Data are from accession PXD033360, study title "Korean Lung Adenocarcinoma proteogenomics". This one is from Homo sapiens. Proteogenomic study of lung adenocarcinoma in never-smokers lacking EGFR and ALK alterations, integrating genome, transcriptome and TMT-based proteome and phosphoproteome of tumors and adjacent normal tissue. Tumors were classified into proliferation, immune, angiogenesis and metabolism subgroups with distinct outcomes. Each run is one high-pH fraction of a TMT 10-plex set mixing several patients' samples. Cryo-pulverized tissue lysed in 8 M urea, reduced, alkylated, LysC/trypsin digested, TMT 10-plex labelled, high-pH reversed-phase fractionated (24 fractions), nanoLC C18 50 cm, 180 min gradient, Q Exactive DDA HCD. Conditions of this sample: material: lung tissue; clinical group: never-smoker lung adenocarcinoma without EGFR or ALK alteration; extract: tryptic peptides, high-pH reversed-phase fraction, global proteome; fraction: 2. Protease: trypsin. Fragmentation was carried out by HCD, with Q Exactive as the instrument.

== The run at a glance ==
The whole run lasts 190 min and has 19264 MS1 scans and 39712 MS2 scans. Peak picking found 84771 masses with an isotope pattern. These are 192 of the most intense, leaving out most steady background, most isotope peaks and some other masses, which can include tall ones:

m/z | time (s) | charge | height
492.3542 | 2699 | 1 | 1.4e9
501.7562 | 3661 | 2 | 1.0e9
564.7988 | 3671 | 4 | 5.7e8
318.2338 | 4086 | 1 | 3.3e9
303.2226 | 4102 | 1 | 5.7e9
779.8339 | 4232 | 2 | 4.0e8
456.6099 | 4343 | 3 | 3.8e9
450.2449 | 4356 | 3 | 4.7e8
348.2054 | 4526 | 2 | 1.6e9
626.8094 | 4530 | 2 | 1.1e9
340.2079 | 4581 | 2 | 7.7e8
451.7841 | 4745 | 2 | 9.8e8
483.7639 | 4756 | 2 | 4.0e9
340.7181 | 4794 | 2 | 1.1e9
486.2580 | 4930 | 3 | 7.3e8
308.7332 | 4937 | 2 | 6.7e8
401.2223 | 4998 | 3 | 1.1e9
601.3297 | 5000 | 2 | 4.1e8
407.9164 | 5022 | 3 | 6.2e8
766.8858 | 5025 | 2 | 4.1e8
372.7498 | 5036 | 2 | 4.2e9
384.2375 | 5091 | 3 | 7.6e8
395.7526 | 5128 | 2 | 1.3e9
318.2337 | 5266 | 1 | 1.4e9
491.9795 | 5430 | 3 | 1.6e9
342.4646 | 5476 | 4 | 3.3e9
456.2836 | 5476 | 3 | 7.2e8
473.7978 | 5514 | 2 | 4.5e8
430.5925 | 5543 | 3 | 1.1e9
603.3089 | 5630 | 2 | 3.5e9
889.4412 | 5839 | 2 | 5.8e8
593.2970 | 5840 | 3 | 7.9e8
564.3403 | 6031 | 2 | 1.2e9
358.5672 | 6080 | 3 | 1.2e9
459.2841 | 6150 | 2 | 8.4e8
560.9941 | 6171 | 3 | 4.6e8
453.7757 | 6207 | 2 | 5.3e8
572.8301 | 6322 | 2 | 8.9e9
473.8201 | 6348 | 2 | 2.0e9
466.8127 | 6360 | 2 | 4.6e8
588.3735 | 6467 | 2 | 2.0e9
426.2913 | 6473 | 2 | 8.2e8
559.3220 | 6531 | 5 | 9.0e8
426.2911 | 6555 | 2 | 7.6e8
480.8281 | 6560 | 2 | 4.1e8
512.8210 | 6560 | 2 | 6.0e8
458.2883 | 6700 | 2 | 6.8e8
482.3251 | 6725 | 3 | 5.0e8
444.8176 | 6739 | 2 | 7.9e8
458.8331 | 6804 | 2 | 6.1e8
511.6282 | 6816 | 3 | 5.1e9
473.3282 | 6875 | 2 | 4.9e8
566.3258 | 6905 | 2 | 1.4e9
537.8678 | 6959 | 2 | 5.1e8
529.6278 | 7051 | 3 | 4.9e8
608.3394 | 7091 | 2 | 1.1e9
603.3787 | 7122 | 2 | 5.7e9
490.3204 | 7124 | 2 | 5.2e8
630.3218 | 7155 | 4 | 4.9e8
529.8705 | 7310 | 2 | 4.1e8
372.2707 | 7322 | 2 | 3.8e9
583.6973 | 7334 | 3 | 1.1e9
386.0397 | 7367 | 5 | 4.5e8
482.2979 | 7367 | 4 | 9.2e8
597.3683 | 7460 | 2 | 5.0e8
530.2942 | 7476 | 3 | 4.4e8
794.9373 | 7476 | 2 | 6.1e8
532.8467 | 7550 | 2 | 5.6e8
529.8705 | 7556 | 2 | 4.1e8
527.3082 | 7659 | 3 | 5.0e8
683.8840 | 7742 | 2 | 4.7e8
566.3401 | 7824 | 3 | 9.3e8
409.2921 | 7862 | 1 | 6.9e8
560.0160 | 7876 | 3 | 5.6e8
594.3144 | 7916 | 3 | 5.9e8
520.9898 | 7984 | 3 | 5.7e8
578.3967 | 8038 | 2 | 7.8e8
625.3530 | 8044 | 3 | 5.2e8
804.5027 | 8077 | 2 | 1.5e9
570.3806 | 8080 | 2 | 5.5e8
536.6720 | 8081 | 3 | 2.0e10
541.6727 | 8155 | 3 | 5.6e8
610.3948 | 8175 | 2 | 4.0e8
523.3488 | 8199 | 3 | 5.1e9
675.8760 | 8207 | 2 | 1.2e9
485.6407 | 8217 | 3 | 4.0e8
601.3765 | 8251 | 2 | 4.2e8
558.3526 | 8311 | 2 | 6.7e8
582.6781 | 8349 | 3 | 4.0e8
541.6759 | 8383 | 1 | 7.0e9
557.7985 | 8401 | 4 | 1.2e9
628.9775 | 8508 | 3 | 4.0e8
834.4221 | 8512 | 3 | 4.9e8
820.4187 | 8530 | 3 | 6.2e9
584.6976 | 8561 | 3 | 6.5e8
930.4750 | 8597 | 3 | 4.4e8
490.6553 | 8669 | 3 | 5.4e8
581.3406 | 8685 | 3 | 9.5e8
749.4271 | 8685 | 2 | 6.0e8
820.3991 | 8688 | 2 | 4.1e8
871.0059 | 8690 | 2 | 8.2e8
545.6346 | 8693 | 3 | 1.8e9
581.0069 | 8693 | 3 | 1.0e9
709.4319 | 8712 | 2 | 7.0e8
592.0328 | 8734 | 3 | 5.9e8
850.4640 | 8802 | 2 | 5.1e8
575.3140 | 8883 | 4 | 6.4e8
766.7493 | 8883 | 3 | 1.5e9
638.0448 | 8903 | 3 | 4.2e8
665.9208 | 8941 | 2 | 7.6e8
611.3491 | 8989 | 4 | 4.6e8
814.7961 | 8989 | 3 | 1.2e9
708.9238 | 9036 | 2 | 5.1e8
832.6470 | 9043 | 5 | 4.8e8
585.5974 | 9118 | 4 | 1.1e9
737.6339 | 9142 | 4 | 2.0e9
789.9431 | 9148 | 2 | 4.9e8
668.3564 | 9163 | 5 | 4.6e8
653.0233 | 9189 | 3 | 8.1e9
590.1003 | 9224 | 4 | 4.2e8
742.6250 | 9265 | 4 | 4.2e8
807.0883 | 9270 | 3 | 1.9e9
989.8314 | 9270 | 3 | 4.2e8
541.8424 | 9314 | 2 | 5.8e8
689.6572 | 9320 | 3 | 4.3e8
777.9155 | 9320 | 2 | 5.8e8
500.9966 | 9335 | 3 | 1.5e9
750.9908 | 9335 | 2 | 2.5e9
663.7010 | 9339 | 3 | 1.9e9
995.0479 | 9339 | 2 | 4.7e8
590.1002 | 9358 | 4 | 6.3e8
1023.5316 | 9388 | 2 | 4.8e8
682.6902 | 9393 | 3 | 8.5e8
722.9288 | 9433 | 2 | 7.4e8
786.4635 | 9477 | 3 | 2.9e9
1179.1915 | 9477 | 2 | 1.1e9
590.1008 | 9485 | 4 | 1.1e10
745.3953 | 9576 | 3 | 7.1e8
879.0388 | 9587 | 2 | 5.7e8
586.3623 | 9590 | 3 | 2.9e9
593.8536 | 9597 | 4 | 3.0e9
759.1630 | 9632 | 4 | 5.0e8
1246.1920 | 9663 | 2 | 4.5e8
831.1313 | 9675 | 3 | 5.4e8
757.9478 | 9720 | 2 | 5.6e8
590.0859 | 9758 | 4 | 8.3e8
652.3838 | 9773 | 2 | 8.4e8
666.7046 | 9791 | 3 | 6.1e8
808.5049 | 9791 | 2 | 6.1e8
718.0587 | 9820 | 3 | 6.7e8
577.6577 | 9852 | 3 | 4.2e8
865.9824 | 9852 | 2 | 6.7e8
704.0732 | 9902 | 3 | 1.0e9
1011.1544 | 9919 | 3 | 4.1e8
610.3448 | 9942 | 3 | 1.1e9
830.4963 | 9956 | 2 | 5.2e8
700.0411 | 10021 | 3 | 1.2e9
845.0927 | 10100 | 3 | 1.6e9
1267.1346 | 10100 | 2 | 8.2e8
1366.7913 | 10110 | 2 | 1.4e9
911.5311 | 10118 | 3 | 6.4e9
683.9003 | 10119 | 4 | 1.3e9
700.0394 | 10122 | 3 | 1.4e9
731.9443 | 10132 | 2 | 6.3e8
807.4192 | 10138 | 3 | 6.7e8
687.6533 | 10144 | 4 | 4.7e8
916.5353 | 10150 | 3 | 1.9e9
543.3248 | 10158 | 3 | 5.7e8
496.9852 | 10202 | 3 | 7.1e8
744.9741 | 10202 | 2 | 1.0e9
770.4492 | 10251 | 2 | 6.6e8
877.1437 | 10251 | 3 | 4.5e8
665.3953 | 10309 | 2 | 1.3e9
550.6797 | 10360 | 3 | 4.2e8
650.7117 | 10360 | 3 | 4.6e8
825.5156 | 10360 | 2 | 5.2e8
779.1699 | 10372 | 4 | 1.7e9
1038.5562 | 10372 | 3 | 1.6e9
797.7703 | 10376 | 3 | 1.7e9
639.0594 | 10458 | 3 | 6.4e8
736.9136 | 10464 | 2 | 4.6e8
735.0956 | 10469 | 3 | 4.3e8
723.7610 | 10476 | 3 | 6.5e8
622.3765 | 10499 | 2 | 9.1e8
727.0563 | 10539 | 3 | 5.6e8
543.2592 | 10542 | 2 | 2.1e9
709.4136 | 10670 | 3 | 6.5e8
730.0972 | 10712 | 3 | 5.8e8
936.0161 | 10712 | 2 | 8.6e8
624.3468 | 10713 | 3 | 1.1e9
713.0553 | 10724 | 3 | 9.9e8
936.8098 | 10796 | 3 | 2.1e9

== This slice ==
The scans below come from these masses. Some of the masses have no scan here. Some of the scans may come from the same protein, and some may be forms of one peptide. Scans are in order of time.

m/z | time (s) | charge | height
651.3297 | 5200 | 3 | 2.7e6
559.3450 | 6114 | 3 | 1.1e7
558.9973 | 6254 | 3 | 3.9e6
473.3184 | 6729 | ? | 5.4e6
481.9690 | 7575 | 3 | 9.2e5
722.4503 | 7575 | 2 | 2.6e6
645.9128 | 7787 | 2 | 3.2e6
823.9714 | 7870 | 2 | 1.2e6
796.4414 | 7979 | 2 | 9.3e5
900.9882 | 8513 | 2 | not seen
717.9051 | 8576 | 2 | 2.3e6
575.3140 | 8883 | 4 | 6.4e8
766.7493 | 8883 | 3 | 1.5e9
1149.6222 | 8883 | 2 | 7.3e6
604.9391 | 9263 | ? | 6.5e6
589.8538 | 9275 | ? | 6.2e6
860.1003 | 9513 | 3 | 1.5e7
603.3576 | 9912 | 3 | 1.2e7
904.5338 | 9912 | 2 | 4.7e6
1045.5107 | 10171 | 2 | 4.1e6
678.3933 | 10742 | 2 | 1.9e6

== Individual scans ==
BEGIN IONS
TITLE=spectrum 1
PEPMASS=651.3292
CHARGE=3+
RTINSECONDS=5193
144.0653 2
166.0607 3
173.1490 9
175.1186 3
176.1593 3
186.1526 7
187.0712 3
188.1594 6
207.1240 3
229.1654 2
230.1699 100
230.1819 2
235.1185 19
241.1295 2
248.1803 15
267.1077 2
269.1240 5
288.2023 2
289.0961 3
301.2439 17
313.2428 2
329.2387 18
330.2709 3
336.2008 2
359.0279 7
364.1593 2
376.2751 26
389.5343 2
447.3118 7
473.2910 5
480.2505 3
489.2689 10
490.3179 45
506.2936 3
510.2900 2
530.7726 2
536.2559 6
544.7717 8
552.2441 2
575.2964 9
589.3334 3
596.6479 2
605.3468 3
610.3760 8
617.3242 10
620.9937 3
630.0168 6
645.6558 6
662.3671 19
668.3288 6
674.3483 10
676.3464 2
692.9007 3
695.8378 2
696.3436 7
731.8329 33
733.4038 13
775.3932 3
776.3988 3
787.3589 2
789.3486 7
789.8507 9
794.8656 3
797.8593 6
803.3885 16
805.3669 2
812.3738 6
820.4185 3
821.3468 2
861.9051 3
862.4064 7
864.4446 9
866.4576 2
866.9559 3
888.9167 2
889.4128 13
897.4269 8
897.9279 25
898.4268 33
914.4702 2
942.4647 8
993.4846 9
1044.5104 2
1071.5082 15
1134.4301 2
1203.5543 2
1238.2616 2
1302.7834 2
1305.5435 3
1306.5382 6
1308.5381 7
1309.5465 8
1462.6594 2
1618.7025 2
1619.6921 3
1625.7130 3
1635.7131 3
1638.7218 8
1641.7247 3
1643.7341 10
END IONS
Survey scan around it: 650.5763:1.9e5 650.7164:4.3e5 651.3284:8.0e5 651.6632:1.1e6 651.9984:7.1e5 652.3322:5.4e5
Proposed sequence: [+229.1629]-VC[+57.0215]QGEREMAGDNK[+229.1629]
Confidence: 0.99
Source protein: Stress-70 protein, mitochondrial (HSPA9, P38646)
Peak assignments:
- 230.17: cleaved tag
- 490.32: y_2
- 731.83: b_11^2
- 376.28: y_1
- 662.37: y_4
- 329.24: b_1
- 301.24: a_1
- 803.39: b_5
- 1071.51: b_7-17
- 733.40: y_5
- 617.32: b_3
- 489.27: b_2
- 674.35: b_4
- 864.44: y_6
- 993.48: y_7
- 575.30: y_8^2
- 942.46: b_6-17
- 544.77: b_7^2
- 645.66: prec-17^3
- 812.37: y_12^2
- 536.26: b_7-17^2
- 668.33: y_10^2
- 473.29: y_2-17
- 589.33: a_3
- 605.35: y_3
- 187.07: internal GE
- 480.25: b_6^2
- 776.40: a_5 M+1
- 775.39: a_5
- 289.10: internal C[+57.0215]Q
- 1462.66: b_11

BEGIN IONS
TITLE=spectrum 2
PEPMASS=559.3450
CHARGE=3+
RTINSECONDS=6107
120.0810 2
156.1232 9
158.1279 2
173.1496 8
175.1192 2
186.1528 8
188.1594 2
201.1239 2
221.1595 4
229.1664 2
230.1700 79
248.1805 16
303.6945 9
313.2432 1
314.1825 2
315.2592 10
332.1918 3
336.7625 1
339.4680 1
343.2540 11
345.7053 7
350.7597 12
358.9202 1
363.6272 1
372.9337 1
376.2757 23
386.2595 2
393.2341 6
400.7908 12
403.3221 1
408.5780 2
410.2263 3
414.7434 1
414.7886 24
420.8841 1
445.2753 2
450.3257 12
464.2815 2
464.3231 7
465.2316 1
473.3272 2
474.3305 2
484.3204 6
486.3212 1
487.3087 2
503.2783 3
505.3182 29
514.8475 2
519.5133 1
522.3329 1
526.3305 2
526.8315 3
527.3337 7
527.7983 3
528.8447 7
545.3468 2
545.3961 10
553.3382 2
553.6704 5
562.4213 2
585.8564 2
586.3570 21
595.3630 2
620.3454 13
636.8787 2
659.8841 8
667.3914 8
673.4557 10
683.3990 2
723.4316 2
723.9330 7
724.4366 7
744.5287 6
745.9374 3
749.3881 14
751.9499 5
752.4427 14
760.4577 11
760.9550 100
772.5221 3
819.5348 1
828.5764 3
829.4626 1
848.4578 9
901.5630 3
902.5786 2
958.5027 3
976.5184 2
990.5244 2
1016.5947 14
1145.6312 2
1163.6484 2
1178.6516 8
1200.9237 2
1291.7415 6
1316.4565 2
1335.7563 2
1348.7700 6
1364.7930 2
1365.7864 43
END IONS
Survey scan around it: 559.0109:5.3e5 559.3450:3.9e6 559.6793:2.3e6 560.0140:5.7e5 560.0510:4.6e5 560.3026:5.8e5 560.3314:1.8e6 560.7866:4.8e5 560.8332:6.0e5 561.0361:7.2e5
Proposed sequence: [+229.1629]-LK[+229.1629]QVEDEK[+229.1629]
Confidence: 0.99
Source protein: Myosin-9 (MYH9, P35579)
Peak assignments:
- 230.17: cleaved tag
- 505.32: y_2
- 414.79: b_3^2
- 376.28: y_1
- 586.36: b_6^2
- 749.39: y_4
- 620.35: y_3
- 350.76: b_2^2
- 343.25: b_1
- 315.26: a_1
- 848.46: y_5
- 667.39: y_7^2
- 528.84: b_5^2
- 464.32: b_4^2
- 553.67: prec-17^3
- 958.50: y_6-18
- 828.58: b_3
- 976.52: y_6
- 487.31: y_2-18
- 553.34: prec-18^3

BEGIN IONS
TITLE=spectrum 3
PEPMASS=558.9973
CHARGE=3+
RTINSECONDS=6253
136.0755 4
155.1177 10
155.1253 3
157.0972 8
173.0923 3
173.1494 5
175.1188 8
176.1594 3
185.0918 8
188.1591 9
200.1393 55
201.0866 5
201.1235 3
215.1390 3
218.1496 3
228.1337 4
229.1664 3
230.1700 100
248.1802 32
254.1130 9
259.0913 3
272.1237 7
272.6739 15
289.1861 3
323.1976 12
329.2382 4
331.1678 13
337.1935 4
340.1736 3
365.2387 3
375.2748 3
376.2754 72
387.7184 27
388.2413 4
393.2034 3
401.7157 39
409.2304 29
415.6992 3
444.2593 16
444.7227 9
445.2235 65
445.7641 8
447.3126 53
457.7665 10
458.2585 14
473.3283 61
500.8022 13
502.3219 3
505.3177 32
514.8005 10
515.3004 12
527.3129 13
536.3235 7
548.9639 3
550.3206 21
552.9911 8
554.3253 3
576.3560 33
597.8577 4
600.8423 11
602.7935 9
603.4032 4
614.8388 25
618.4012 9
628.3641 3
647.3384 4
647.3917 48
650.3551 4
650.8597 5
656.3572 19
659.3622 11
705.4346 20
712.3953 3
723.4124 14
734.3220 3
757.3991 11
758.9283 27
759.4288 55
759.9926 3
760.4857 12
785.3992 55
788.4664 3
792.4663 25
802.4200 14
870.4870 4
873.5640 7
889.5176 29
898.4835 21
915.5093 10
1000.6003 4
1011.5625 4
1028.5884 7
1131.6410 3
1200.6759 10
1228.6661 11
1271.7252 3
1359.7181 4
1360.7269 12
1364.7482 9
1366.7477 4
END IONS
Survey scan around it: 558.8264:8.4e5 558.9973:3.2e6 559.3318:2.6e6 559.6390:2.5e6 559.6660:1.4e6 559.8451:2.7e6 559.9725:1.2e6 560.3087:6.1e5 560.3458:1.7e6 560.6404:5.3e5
Proposed sequence: [+229.1629]-ASREEILAQ[+0.9840]AK[+229.1629]
Confidence: 0.99
Source protein: Myosin-9 (MYH9, P35579)
Peak assignments:
- 230.17: cleaved tag
- 376.28: y_1
- 785.40: b_5-17
- 447.31: y_2
- 647.39: y_4
- 401.72: b_5^2
- 576.36: y_3
- 614.84: b_9^2
- 550.32: b_8^2
- 898.48: b_6-17
- 656.36: b_4-17
- 272.67: b_3^2
- 802.42: b_5
- 458.26: b_6^2
- 527.31: b_3-17
- 515.30: b_7^2 M+1
- 760.49: y_5
- 1228.67: b_9
- 915.51: b_6
- 514.80: b_7^2
- 1200.68: a_9
- 552.99: prec-18^3
- 272.12: internal AQ[+0.9840]A
- 873.56: y_6
- 1028.59: b_7
- 650.86: b_10^2 M+1
- 1000.60: a_7
- 650.36: b_10^2
- 1011.56: b_7-17
- 337.19: b_4^2
- 388.24: b_2
- 1131.64: y_8
- 393.20: b_5-17^2

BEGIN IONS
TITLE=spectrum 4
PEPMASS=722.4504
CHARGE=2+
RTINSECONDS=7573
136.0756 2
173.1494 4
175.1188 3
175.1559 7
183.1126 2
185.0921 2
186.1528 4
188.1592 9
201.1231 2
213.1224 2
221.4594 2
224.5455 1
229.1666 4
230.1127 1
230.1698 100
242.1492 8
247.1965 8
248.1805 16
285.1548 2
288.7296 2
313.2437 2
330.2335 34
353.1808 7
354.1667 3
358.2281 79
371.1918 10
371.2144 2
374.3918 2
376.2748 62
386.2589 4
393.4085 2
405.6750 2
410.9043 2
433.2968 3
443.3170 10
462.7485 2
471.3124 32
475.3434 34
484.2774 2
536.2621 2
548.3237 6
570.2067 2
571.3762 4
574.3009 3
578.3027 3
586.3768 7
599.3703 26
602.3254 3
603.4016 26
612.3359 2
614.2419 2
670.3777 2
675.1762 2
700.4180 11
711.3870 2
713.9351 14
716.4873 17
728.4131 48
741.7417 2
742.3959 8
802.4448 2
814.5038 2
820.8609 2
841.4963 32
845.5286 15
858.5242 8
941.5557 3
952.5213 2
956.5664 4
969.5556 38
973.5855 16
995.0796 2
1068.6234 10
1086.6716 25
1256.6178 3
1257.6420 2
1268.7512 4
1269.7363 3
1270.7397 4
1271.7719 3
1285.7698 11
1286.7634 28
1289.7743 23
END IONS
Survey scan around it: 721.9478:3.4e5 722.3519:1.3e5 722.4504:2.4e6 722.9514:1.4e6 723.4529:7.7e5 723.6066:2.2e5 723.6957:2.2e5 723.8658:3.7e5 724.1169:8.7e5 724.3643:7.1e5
Proposed sequence: [+229.1629]-QLQELQVK[+229.1629]
Confidence: 0.99
Source protein: Myosin-9 (MYH9, P35579)
Peak assignments:
- 230.17: cleaved tag
- 358.23: b_1
- 376.27: y_1
- 728.41: b_4
- 969.56: b_6
- 330.23: a_1
- 475.34: y_2
- 471.31: b_2
- 841.50: b_5
- 603.40: y_3
- 599.37: b_3
- 1086.67: y_7
- 716.49: y_4
- 973.59: y_6
- 845.53: y_5
- 713.94: prec-17^2
- 700.42: a_4
- 443.32: a_2
- 1068.62: b_7
- 371.19: internal LQE
- 242.15: internal LQ
- 353.18: internal LQE-18
- 586.38: y_3-17
- 956.57: y_6-17
- 571.38: a_3
- 941.56: a_6
- 711.39: b_4-17
- 952.52: b_6-17
- 484.28: internal LQEL

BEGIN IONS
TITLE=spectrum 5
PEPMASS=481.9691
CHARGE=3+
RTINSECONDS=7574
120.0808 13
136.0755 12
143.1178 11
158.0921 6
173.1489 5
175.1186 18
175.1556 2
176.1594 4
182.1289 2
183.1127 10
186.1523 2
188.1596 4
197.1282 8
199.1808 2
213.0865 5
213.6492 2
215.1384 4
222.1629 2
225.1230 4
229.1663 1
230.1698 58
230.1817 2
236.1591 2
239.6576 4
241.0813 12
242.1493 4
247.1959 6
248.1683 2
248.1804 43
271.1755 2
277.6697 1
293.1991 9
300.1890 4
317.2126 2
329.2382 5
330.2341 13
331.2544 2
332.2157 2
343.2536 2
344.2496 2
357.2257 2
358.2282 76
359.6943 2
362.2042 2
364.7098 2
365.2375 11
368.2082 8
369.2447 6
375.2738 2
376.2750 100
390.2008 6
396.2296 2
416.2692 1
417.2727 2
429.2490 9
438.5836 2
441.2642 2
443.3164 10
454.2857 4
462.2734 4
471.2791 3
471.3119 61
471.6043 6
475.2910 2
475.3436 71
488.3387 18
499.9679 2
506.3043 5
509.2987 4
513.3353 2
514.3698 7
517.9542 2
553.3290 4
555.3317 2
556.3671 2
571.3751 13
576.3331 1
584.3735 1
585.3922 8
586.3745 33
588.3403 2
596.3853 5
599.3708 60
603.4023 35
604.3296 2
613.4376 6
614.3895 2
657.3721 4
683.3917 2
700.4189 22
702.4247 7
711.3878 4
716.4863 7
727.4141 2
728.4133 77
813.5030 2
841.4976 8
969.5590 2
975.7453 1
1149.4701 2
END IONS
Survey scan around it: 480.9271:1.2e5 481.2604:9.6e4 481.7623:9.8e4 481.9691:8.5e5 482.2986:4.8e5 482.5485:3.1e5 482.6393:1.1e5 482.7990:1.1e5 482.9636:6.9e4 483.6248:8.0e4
The same neutral mass as scan 4, in a different charge state and at about the same time. Shared peaks include that scan's b_3, b_4, b_5, b_6, y_1, y_2, y_3 and y_4.
Proposed sequence: [+229.1629]-QLQELQVK[+229.1629]
Confidence: 0.99
Source protein: Myosin-9 (MYH9, P35579)
Peak assignments:
- 376.28: y_1
- 728.41: b_4
- 358.23: b_1
- 475.34: y_2
- 471.31: b_2
- 599.37: b_3
- 230.17: cleaved tag
- 603.40: y_3
- 586.37: y_3-17
- 700.42: a_4
- 330.23: a_1
- 571.38: a_3
- 443.32: a_2
- 585.39: y_3-18
- 841.50: b_5
- 716.49: y_4
- 711.39: b_4-17
- 242.15: internal LQ
- 454.29: b_2-17
- 813.50: a_5
- 969.56: b_6

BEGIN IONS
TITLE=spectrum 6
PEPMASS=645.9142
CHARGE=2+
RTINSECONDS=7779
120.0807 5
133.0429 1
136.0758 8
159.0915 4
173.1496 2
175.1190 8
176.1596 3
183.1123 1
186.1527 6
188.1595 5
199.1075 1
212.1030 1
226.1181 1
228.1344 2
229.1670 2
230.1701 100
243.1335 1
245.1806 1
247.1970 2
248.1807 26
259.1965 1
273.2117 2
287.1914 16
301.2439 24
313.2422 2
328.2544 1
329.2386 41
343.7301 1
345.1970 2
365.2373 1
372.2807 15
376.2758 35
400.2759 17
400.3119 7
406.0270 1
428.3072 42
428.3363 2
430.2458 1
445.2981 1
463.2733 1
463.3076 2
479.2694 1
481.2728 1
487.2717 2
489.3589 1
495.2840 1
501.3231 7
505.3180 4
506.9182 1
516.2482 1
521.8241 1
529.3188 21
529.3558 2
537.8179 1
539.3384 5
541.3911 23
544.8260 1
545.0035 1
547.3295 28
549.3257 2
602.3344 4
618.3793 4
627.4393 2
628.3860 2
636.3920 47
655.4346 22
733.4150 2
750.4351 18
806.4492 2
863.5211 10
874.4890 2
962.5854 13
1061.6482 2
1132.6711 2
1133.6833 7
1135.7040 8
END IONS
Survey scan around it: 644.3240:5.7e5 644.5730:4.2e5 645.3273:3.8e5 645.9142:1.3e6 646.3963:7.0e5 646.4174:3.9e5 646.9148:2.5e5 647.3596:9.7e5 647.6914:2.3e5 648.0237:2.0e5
Proposed sequence: [+229.1629]-VVINPYK[+229.1629]
Confidence: 0.99
Source protein: Myosin-9 (MYH9, P35579) (or a close relative)
Peak assignments:
- 230.17: cleaved tag
- 636.39: y_3
- 428.31: b_2
- 329.24: b_1
- 376.28: y_1
- 301.24: a_1
- 541.39: b_3
- 655.43: b_4
- 750.44: y_4
- 962.59: y_6
- 863.52: y_5
- 136.08: immonium Y
- 400.31: a_2
- 539.34: y_2
- 618.38: y_3-18
- 627.44: a_4
- 228.13: internal IN
- 733.42: y_4-17
- 212.10: internal NP

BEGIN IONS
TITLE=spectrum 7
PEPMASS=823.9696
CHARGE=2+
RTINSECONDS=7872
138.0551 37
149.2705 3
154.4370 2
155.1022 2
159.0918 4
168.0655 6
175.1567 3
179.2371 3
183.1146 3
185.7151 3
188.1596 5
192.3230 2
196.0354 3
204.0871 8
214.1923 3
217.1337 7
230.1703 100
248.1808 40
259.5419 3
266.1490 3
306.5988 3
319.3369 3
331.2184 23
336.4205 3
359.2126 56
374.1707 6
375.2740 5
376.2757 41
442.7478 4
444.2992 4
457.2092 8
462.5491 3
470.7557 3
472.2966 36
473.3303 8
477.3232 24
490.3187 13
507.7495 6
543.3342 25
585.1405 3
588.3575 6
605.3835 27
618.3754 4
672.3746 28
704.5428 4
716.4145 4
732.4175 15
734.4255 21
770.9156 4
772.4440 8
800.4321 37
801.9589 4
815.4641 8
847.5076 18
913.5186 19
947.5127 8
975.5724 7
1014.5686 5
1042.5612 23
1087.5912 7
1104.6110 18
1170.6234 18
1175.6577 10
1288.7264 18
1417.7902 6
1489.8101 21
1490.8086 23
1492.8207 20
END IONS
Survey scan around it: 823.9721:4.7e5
Proposed sequence: [+229.1629]-ELAEQLEQTK[+229.1629]
Confidence: 0.99
Source protein: Myosin-9 (MYH9, P35579)
Peak assignments:
- 230.17: cleaved tag
- 359.21: b_1
- 376.28: y_1
- 800.43: b_5
- 472.30: b_2
- 672.37: b_4
- 605.38: y_3
- 543.33: b_3
- 477.32: y_2
- 1042.56: b_7
- 331.22: a_1
- 734.43: y_4
- 913.52: b_6
- 1288.73: y_9
- 847.51: y_5
- 1170.62: b_8
- 1104.61: y_7
- 1175.66: y_8
- 772.44: a_5
- 815.46: prec-17^2
- 975.57: y_6
- 1087.59: y_7-17
- 588.36: y_3-17
- 1014.57: a_7
- 716.41: y_4-18
- 444.30: a_2

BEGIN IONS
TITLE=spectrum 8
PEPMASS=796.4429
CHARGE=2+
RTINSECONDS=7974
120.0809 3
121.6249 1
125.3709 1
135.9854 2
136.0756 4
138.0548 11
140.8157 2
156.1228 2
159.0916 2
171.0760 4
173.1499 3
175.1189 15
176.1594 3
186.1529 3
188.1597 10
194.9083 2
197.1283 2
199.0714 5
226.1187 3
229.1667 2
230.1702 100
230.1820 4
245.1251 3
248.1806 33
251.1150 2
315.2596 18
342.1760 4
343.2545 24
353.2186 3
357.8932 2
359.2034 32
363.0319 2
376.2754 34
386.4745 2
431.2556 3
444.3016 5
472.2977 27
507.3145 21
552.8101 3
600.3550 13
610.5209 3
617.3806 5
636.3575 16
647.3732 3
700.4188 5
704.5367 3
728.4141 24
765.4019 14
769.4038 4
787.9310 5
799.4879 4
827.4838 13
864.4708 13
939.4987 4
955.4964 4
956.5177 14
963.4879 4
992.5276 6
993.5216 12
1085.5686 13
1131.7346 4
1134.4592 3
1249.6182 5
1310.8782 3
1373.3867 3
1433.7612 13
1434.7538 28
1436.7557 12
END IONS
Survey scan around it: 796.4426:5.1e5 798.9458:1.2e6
Proposed sequence: [+229.1629]-LEQQVEEMK[+229.1629]
Confidence: 0.99
Source protein: Myosin-9 (MYH9, P35579)
Peak assignments:
- 230.17: cleaved tag
- 376.28: y_1
- 472.30: b_2
- 343.25: b_1
- 728.41: b_4
- 507.31: y_2
- 315.26: a_1
- 636.36: y_3
- 765.40: y_4
- 956.52: b_6
- 1085.57: b_7
- 827.48: b_5
- 864.47: y_5
- 600.36: b_3
- 992.53: y_6
- 700.42: a_4
- 1249.62: y_8
- 444.30: a_2
- 787.93: prec-17^2
- 799.49: a_5
- 939.50: b_6-17

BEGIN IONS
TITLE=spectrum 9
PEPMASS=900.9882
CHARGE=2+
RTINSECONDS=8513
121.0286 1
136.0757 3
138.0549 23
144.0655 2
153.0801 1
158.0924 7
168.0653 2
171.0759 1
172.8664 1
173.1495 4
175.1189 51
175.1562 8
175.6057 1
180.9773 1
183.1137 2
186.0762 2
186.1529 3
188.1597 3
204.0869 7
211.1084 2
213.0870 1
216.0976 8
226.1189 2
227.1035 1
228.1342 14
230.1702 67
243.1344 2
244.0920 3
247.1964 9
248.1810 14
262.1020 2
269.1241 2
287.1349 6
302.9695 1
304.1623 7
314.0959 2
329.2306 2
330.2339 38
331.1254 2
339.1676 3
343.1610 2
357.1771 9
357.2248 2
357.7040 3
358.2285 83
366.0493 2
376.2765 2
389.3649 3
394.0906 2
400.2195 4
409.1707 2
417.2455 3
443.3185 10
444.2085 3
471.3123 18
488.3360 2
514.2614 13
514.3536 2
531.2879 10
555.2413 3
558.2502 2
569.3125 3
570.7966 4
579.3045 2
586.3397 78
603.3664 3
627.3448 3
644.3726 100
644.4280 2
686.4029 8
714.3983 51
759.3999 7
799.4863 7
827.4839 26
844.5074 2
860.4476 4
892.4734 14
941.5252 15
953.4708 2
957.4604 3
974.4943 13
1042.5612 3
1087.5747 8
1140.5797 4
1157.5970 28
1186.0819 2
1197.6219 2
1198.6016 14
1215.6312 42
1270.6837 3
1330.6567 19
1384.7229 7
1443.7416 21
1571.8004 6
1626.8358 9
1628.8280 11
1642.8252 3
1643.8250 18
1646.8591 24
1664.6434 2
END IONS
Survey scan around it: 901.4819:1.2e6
Proposed sequence: [+229.1629]-QIDQINTDLNLER
Confidence: 0.99
Source protein: Myosin-9 (MYH9, P35579)
Peak assignments:
- 644.37: y_5
- 358.23: b_1
- 586.34: b_3
- 230.17: cleaved tag
- 714.40: b_4
- 175.12: y_1
- 1215.63: y_10
- 330.23: a_1
- 1157.60: b_8
- 827.48: b_5
- 1443.74: y_12
- 1330.66: y_11
- 471.31: b_2
- 941.53: b_6
- 892.47: prec-17^2
- 228.13: internal IN
- 1198.60: y_10-17
- 514.26: y_4-17
- 974.49: y_8
- 531.29: y_4
- 443.32: a_2
- 357.18: internal IDQ
- 216.10: internal NT
- 686.40: a_4
- 1087.57: y_9
- 1384.72: b_10
- 799.49: a_5
- 759.40: y_6
- 304.16: y_2
- 158.09: y_1-17
- 287.13: y_2-17
- 400.22: y_3-17
- 860.45: y_7
- 1140.58: b_8-17
- 444.21: internal INTD
- 569.31: b_3-17
- 627.34: y_5-17
- 417.25: y_3
- 957.46: y_8-17
- 1270.68: b_9
- 244.09: internal DQ
- 1197.62: y_10-18
- 343.16: internal DLN
- 243.13: internal LE
- 331.13: internal NTD

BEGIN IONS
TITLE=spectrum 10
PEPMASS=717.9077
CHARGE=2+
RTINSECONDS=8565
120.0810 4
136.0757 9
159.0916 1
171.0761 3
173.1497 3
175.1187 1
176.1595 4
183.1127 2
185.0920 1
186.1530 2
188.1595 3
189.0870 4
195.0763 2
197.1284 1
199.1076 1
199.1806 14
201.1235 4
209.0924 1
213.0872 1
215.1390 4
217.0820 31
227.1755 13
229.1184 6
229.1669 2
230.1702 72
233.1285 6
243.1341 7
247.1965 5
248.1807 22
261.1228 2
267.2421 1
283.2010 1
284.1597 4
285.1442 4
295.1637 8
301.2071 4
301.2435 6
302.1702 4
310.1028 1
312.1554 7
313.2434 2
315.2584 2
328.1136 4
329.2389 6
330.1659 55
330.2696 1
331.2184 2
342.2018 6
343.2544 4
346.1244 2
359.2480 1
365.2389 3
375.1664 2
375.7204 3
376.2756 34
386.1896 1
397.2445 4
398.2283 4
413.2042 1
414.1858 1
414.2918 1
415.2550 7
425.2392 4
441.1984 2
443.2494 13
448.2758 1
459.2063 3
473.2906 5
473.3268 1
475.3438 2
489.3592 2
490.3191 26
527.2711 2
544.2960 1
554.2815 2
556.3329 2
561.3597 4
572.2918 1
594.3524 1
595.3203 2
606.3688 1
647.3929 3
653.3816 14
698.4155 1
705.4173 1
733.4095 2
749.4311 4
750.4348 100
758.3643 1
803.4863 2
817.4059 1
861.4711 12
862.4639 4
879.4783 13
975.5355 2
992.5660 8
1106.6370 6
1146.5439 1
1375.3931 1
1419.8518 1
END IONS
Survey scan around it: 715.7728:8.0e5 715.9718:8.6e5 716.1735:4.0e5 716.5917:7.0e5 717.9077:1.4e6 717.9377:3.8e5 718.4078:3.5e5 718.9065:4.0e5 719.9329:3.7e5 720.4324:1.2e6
Proposed sequence: TDLLLEPYNK[+229.1629]
Confidence: 0.99
Source protein: Myosin-9 (MYH9, P35579)
Peak assignments:
- 750.43: y_4
- 230.17: cleaved tag
- 330.17: b_3
- 376.28: y_1
- 217.08: b_2
- 490.32: y_2
- 199.18: internal LL-28
- 653.38: y_3
- 879.48: y_5
- 443.25: b_4
- 227.18: internal LL
- 861.47: y_5-18
- 136.08: immonium Y
- 992.57: y_6
- 243.13: internal LE
- 312.16: b_3-18
- 415.26: a_4
- 233.13: internal PY-28
- 342.20: internal DLL
- 229.12: internal DL
- 473.29: y_2-17
- 215.14: internal LE-28
- 425.24: b_4-18
- 189.09: a_2
- 302.17: a_3
- 201.12: internal DL-28
- 261.12: internal PY
- 556.33: b_5
- 975.54: y_6-17
- 733.41: y_4-17
- 375.17: internal PYN
- 359.25: y_1-17

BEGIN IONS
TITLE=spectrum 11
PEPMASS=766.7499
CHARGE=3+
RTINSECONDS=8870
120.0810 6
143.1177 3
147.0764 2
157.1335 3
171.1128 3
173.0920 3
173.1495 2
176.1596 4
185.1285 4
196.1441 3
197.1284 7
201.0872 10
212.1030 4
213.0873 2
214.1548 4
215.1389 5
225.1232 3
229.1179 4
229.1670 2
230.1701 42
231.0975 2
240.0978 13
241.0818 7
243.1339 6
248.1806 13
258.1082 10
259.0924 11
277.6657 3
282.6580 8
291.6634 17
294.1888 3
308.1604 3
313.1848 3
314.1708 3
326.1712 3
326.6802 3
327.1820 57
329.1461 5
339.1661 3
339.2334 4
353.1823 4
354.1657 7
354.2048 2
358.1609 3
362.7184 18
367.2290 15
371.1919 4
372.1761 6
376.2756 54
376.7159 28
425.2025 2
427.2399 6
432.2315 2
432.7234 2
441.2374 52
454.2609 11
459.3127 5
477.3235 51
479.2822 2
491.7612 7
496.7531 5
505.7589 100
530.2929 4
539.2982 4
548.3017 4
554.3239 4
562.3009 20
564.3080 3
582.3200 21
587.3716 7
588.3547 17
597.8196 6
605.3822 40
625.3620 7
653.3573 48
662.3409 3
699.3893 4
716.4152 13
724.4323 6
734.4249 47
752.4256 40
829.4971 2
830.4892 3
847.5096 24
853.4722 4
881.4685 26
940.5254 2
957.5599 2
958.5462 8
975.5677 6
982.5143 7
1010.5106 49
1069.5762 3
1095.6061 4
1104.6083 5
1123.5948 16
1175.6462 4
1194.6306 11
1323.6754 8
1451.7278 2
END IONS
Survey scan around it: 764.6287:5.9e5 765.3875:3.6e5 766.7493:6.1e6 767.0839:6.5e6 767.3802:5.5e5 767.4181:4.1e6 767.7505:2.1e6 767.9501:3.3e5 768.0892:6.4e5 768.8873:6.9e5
Against scan 7, the neutral mass is about 651.30 Da heavier. Recurring here: scan 7's y_1, y_2, y_3, y_4, y_5, y_6, y_7 and y_8. Shifted by that mass: scan 7's b_1 to 1010.51 (b_7 here), b_2 to 1123.59 (b_8 here), b_3 to 1194.63 (b_9 here), b_4 to 1323.68 (b_10 here), b_5 to 1451.73 (b_11 here).
Proposed sequence: [+229.1629]-HSQAVEELAEQLEQTK[+229.1629]
Confidence: 0.99
Source protein: Myosin-9 (MYH9, P35579)
Peak assignments:
- 505.76: b_7^2
- 327.18: b_4^2
- 376.28: y_1
- 441.24: b_6^2
- 477.32: y_2
- 1010.51: b_7
- 653.36: b_4
- 734.42: y_4
- 230.17: cleaved tag
- 752.43: b_5
- 605.38: y_3
- 376.72: b_5^2
- 881.47: b_6
- 847.51: y_5
- 582.32: b_3
- 562.30: b_8^2
- 588.35: y_3-17
- 291.66: b_3^2
- 1123.59: b_8
- 367.23: b_1
- 240.10: internal EQ-18
- 716.42: y_4-18
- 259.09: internal EE
- 1194.63: b_9
- 454.26: b_2
- 258.11: internal EQ
- 201.09: internal AE
- 958.55: y_6-17
- 1323.68: b_10
- 282.66: b_3-18^2
- 625.36: a_4
- 354.17: internal EEL-18
- 982.51: a_7
- 241.08: internal EE-18
- 587.37: y_3-18
- 243.13: internal EL
- 597.82: b_9^2
- 372.18: internal EEL
- 724.43: a_5
- 975.57: y_6
- 215.14: internal EL-28
- 1104.61: y_7
- 329.15: internal AEQ
- 496.75: b_7-18^2
- 459.31: y_2-18
- 371.19: internal EQL
- 1095.61: a_8
- 185.13: internal LA
- 853.47: a_6
- 229.12: internal VE
- 1175.65: y_8
- 554.32: a_3
- 339.23: a_1
- 353.18: internal EQL-18
- 358.16: internal VEE
- 830.49: y_5-17
- 173.09: internal AE-28
- 564.31: b_3-18
- 143.12: internal AV-28
- 314.17: internal ELA
- 225.12: internal EL-18
- 171.11: internal AV
- 157.13: internal LA-28
- 662.34: b_10^2
- 294.19: y_3-18^2
- 479.28: y_6-18^2
- 829.50: y_5-18
- 1451.73: b_11
- 957.56: y_6-18
- 231.10: internal EE-28
- 432.23: b_6-18^2
- 432.72: b_6-17^2

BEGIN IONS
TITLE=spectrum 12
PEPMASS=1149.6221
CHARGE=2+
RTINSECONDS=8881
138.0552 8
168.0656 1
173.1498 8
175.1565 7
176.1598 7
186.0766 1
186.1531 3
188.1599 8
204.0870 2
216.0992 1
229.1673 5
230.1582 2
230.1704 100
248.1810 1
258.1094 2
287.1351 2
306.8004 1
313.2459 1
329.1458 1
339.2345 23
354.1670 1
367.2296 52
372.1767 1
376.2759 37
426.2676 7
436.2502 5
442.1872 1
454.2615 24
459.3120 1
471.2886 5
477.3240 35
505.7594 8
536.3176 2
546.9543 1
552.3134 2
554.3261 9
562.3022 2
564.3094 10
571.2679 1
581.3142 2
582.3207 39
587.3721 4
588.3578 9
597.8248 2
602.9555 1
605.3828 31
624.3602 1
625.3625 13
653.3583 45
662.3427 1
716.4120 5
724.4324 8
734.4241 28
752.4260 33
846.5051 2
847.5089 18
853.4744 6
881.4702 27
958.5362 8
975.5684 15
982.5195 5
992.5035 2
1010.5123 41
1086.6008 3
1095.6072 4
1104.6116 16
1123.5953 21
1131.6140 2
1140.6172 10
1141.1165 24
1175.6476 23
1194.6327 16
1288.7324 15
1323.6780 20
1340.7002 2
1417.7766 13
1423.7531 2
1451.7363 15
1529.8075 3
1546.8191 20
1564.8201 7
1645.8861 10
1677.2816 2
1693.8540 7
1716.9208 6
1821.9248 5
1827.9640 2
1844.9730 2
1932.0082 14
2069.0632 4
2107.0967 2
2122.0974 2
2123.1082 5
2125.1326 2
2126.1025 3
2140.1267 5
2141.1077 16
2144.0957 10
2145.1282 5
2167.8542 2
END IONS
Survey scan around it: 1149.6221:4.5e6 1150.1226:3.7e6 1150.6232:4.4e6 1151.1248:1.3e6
The same neutral mass as scan 11, in a different charge state and at about the same time. Shared peaks include scan 11's y_1, y_2, y_3, y_4, y_5, y_6, y_7 and y_8.
Proposed sequence: [+229.1629]-HSQAVEELAEQLEQTK[+229.1629]
Confidence: 0.99
Source protein: Myosin-9 (MYH9, P35579)
Peak assignments:
- 230.17: cleaved tag
- 367.23: b_1
- 653.36: b_4
- 1010.51: b_7
- 582.32: b_3
- 376.28: y_1
- 477.32: y_2
- 752.43: b_5
- 605.38: y_3
- 734.42: y_4
- 881.47: b_6
- 454.26: b_2
- 1141.12: prec-17^2
- 339.23: a_1
- 1175.65: y_8
- 1123.60: b_8
- 1323.68: b_10
- 1546.82: y_11
- 847.51: y_5
- 1104.61: y_7
- 1194.63: b_9
- 975.57: y_6
- 1288.73: y_9
- 1451.74: b_11
- 1932.01: y_15
- 625.36: a_4
- 1417.78: y_10
- 1645.89: y_12
- 564.31: b_3-18
- 1140.62: prec-18^2
- 588.36: y_3-17
- 554.33: a_3
- 724.43: a_5
- 958.54: y_6-17
- 1693.85: b_13
- 426.27: a_2
- 1564.82: b_12
- 1716.92: y_13
- 853.47: a_6
- 982.52: a_7
- 716.41: y_4-18
- 1821.92: b_14
- 436.25: b_2-18
- 1095.61: a_8
- 587.37: y_3-18
- 1086.60: y_7-18
- 1844.97: y_14
- 562.30: b_8^2
- 1827.96: y_14-17
- 992.50: b_7-18
- 258.11: internal EQ
- 597.82: b_9^2
- 287.14: internal SQA
- 329.15: internal AEQ
- 662.34: b_10^2
- 459.31: y_2-18
- 216.10: internal SQ
- 372.18: internal EEL
- 354.17: internal EEL-18

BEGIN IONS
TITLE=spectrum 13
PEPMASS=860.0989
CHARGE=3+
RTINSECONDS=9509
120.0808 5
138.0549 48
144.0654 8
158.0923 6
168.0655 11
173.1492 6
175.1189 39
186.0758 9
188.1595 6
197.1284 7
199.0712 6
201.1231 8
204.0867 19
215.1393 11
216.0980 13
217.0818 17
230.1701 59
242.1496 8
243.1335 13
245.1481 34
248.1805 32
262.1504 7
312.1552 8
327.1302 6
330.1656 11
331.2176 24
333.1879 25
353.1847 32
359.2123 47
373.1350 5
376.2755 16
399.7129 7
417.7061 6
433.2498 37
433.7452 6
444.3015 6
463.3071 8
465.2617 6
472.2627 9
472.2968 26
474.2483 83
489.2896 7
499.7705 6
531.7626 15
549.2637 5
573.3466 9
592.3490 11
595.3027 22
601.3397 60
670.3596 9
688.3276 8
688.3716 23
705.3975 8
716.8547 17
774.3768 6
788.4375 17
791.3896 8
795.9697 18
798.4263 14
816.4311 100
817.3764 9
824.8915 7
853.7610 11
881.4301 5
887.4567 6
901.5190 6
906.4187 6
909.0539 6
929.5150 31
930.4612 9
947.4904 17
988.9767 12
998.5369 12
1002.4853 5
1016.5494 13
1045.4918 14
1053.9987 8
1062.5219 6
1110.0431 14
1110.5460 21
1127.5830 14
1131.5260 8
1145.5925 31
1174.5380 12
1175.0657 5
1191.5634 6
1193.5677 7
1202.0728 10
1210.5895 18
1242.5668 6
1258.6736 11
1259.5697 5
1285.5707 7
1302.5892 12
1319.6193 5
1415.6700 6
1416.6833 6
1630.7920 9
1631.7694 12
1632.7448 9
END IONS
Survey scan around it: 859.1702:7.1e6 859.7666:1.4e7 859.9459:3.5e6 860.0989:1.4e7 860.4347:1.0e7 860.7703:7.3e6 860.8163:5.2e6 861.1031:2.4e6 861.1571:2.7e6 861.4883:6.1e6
Proposed sequence: [+229.1629]-ELESQISELQEDLESERASR with an M+1 precursor
Confidence: 0.99
Source protein: Myosin-9 (MYH9, P35579)
Peak assignments:
- 816.43: b_5
- 474.25: y_8^2
- 601.34: b_3
- 230.17: cleaved tag
- 359.21: b_1
- 175.12: y_1
- 245.15: y_4^2
- 353.18: y_6^2
- 929.52: b_6
- 1145.59: b_8
- 472.30: b_2
- 333.19: y_3
- 331.22: a_1
- 688.37: b_4
- 1110.55: y_19^2 M+1
- 217.08: internal ES
- 716.85: y_12^2
- 947.49: y_8
- 788.44: a_5
- 531.76: y_9^2
- 1110.04: y_19^2
- 1127.58: b_8-18
- 798.43: b_5-18
- 1045.49: y_9-17
- 1016.55: b_7
- 243.13: internal LE
- 216.10: internal SQ
- 1302.59: y_11-17
- 998.54: b_7-18
- 1174.54: y_10-17
- 988.98: y_17^2
- 330.17: internal LES
- 215.14: internal LE-28
- 853.76: prec-18^3
- 1258.67: b_9
- 817.38: y_7-17
- 573.35: a_3
- 930.46: y_8-17
- 1630.79: b_12
- 472.26: y_4-17
- 670.36: b_4-18
- 312.16: internal LES-18
- 242.15: internal QI
- 201.12: internal IS
- 262.15: y_2
- 1193.57: b_19-17^2
- 489.29: y_4
- 824.89: y_14^2
- 417.71: y_7^2
- 158.09: y_1-17
- 444.30: a_2
- 1416.68: y_12-17 M+1
- 199.07: internal ES-18
- 1062.52: y_9
- 1191.56: y_10
- 1415.67: y_12-17
- 901.52: a_6
- 881.43: y_15^2
- 1319.62: y_11
- 373.14: internal QED

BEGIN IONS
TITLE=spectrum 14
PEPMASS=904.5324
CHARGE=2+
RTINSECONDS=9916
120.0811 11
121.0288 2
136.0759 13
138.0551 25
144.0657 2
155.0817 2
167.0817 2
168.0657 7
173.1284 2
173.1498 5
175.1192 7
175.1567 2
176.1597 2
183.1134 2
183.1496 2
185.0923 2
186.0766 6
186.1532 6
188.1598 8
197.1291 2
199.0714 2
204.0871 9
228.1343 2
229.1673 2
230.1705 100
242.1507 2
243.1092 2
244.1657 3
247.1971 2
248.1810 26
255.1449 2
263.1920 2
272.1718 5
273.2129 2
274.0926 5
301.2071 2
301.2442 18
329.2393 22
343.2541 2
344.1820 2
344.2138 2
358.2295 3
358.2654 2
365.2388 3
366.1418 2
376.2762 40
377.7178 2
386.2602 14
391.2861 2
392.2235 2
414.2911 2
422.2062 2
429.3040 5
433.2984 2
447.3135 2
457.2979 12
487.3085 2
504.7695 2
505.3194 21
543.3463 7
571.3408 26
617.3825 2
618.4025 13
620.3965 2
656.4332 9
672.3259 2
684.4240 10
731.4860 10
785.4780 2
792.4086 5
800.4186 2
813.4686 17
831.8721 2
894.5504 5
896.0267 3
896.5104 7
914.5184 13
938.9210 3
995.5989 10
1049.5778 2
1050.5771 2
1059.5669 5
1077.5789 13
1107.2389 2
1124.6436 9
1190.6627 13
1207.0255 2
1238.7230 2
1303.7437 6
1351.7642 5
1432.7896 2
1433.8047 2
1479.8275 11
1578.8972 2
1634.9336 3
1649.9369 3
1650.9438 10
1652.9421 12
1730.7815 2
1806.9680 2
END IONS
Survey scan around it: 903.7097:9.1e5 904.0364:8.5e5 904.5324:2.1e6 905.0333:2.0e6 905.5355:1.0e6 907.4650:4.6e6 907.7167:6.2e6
Proposed sequence: [+229.1629]-VGANIETYLLEK[+229.1629]
Confidence: 0.99
Source protein: Myosin-9 (MYH9, P35579) (or a close relative)
Peak assignments:
- 230.17: cleaved tag
- 376.28: y_1
- 571.34: b_4
- 329.24: b_1
- 505.32: y_2
- 301.24: a_1
- 813.47: b_6
- 386.26: b_2
- 914.52: b_7
- 1190.66: b_9
- 1077.58: b_8
- 618.40: y_3
- 136.08: immonium Y
- 457.30: b_3
- 1479.83: y_11
- 684.42: b_5
- 995.60: y_6
- 731.49: y_4
- 1124.64: y_7
- 656.43: a_5
- 543.35: a_4
- 896.51: b_7-18
- 1303.74: b_10
- 894.55: y_5
- 1059.57: b_8-18
- 1351.76: y_9
- 429.30: a_3
- 896.03: prec-17^2
- 344.18: internal IET
- 228.13: internal NI
- 785.48: a_6
- 1050.58: a_8 M+1
- 1433.80: b_11 M+1
- 243.11: internal GAN
- 1432.79: b_11
- 358.27: a_2
- 487.31: y_2-18
- 1049.58: a_8

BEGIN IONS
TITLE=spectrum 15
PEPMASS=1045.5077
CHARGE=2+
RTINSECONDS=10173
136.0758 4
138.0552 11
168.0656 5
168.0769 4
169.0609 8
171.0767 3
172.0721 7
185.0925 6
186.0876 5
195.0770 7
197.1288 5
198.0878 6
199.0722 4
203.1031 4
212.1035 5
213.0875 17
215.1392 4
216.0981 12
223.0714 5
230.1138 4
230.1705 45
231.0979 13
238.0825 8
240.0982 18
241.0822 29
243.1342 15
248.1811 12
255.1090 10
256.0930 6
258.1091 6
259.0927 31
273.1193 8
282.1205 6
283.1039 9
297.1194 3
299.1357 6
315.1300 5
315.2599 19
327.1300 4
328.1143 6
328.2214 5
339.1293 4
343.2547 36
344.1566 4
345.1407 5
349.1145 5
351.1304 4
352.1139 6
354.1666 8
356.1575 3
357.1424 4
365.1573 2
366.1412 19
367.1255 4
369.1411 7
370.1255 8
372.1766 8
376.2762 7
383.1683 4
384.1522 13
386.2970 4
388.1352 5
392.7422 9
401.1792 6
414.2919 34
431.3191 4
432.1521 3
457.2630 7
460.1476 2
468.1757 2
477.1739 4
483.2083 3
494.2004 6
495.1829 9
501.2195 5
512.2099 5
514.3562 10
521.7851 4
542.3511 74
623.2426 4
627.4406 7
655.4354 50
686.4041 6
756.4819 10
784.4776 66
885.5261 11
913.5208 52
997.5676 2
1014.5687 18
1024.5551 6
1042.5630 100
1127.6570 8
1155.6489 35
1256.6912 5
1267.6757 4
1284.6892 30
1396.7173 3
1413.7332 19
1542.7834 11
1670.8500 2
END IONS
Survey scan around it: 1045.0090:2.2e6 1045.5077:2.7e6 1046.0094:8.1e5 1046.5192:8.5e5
Proposed sequence: [+229.1629]-IAQLEEELEEEQGNTE
Confidence: 0.90
Source protein: Myosin-9 (MYH9, P35579)
Peak assignments:
- 1042.56: b_7
- 542.35: b_3
- 784.48: b_5
- 913.52: b_6
- 655.44: b_4
- 230.17: cleaved tag
- 343.25: b_1
- 1155.65: b_8
- 414.29: b_2
- 259.09: internal EE
- 1284.69: b_9
- 241.08: internal EE-18
- 315.26: a_1
- 1413.73: b_10
- 1014.57: a_7
- 240.10: internal EQ-18
- 243.13: internal LE
- 231.10: y_2-18
- 216.10: internal NT
- 885.53: a_6
- 1542.78: b_11
- 255.11: internal GNT-18
- 514.36: a_3
- 756.48: a_5
- 1127.66: a_8
- 354.17: internal LEE-18
- 370.13: internal EEE-18
- 273.12: internal GNT
- 372.18: internal LEE
- 627.44: a_4
- 172.07: internal GN
- 258.11: internal EQ
- 401.18: internal QGNT
- 1024.56: b_7-18
- 198.09: internal NT-18
- 186.09: internal QG
- 345.14: y_3-18
- 388.14: internal EEE
- 1256.69: a_9
- 315.13: internal EQG
- 501.22: internal LEEE
- 386.30: a_2
- 215.14: internal LE-28
- 230.11: internal EQ-28
- 1396.72: b_10-17
- 297.12: internal EQG-18

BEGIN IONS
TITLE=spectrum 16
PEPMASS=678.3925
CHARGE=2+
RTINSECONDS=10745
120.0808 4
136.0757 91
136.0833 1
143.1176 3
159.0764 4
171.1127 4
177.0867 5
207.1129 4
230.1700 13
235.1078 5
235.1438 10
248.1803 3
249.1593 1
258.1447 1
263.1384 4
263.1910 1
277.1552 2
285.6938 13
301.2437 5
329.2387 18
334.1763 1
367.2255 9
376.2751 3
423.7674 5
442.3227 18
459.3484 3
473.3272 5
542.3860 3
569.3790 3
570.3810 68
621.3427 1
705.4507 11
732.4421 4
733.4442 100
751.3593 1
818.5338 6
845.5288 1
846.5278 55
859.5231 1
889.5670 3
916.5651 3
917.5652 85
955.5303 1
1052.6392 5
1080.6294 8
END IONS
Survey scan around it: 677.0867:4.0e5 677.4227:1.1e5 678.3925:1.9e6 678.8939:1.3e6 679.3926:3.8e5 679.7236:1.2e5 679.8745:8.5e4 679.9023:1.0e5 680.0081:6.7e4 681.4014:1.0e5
Proposed sequence: [+229.1629]-VIQYLAYVAS
Confidence: 0.99
Source protein: Myosin-9 (MYH9, P35579)
Peak assignments:
- 733.44: b_4
- 136.08: immonium Y
- 917.57: b_6
- 570.38: b_3
- 846.53: b_5
- 442.32: b_2
- 329.24: b_1
- 230.17: cleaved tag
- 705.45: a_4
- 235.14: internal YV-28
- 1080.63: b_7
- 818.53: a_5
- 301.24: a_1
- 177.09: y_2
- 235.11: internal AY
- 1052.64: a_7
- 159.08: y_2-18
- 207.11: internal AY-28
- 171.11: internal VA
- 263.14: internal YV
- 143.12: internal VA-28
- 542.39: a_3
- 889.57: a_6
- 277.16: internal YL
- 258.14: y_3-18
- 249.16: internal YL-28
- 334.18: internal AYV

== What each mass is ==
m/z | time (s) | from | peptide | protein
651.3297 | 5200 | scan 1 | [+229.1629]-VC[+57.0215]QGEREMAGDNK[+229.1629] | HSPA9
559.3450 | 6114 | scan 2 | [+229.1629]-LK[+229.1629]QVEDEK[+229.1629] | MYH9
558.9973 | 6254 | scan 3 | [+229.1629]-ASREEILAQ[+0.9840]AK[+229.1629] | MYH9
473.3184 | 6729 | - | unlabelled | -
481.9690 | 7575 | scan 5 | [+229.1629]-QLQELQVK[+229.1629] | MYH9
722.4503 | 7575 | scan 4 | [+229.1629]-QLQELQVK[+229.1629] | MYH9
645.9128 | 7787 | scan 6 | [+229.1629]-VVINPYK[+229.1629] | MYH9 (or a close relative)
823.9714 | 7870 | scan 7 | [+229.1629]-ELAEQLEQTK[+229.1629] | MYH9
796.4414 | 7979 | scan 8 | [+229.1629]-LEQQVEEMK[+229.1629] | MYH9
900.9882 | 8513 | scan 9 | [+229.1629]-QIDQINTDLNLER | MYH9
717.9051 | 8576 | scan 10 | TDLLLEPYNK[+229.1629] | MYH9
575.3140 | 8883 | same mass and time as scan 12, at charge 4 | [+229.1629]-HSQAVEELAEQLEQTK[+229.1629] | MYH9
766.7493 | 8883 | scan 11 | [+229.1629]-HSQAVEELAEQLEQTK[+229.1629] | MYH9
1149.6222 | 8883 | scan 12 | [+229.1629]-HSQAVEELAEQLEQTK[+229.1629] | MYH9
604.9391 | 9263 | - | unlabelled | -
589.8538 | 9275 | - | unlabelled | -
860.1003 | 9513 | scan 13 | [+229.1629]-ELESQISELQEDLESERASR with an M+1 precursor | MYH9
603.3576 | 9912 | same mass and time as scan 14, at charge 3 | [+229.1629]-VGANIETYLLEK[+229.1629] | MYH9 (or a close relative)
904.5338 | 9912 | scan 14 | [+229.1629]-VGANIETYLLEK[+229.1629] | MYH9 (or a close relative)
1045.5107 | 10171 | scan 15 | [+229.1629]-IAQLEEELEEEQGNTE | MYH9
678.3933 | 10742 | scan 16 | [+229.1629]-VIQYLAYVAS | MYH9

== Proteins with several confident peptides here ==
- Scans 2, 3, 4, 5, 6, 7, 8, 9, 10, 11, 12, 13, 14, 15 and 16: 13 peptides of Myosin-9 (MYH9, P35579). These scans cover residues 119-125, 187-196, 250-261, 290-299, 1108-1127, 1194-1209, 1253-1260, 1331-1338, 1530-1538, 1659-1669, 1731-1746 and 1758-1770 of its 1960 residues. 2 of the peptides could also come from a close relative.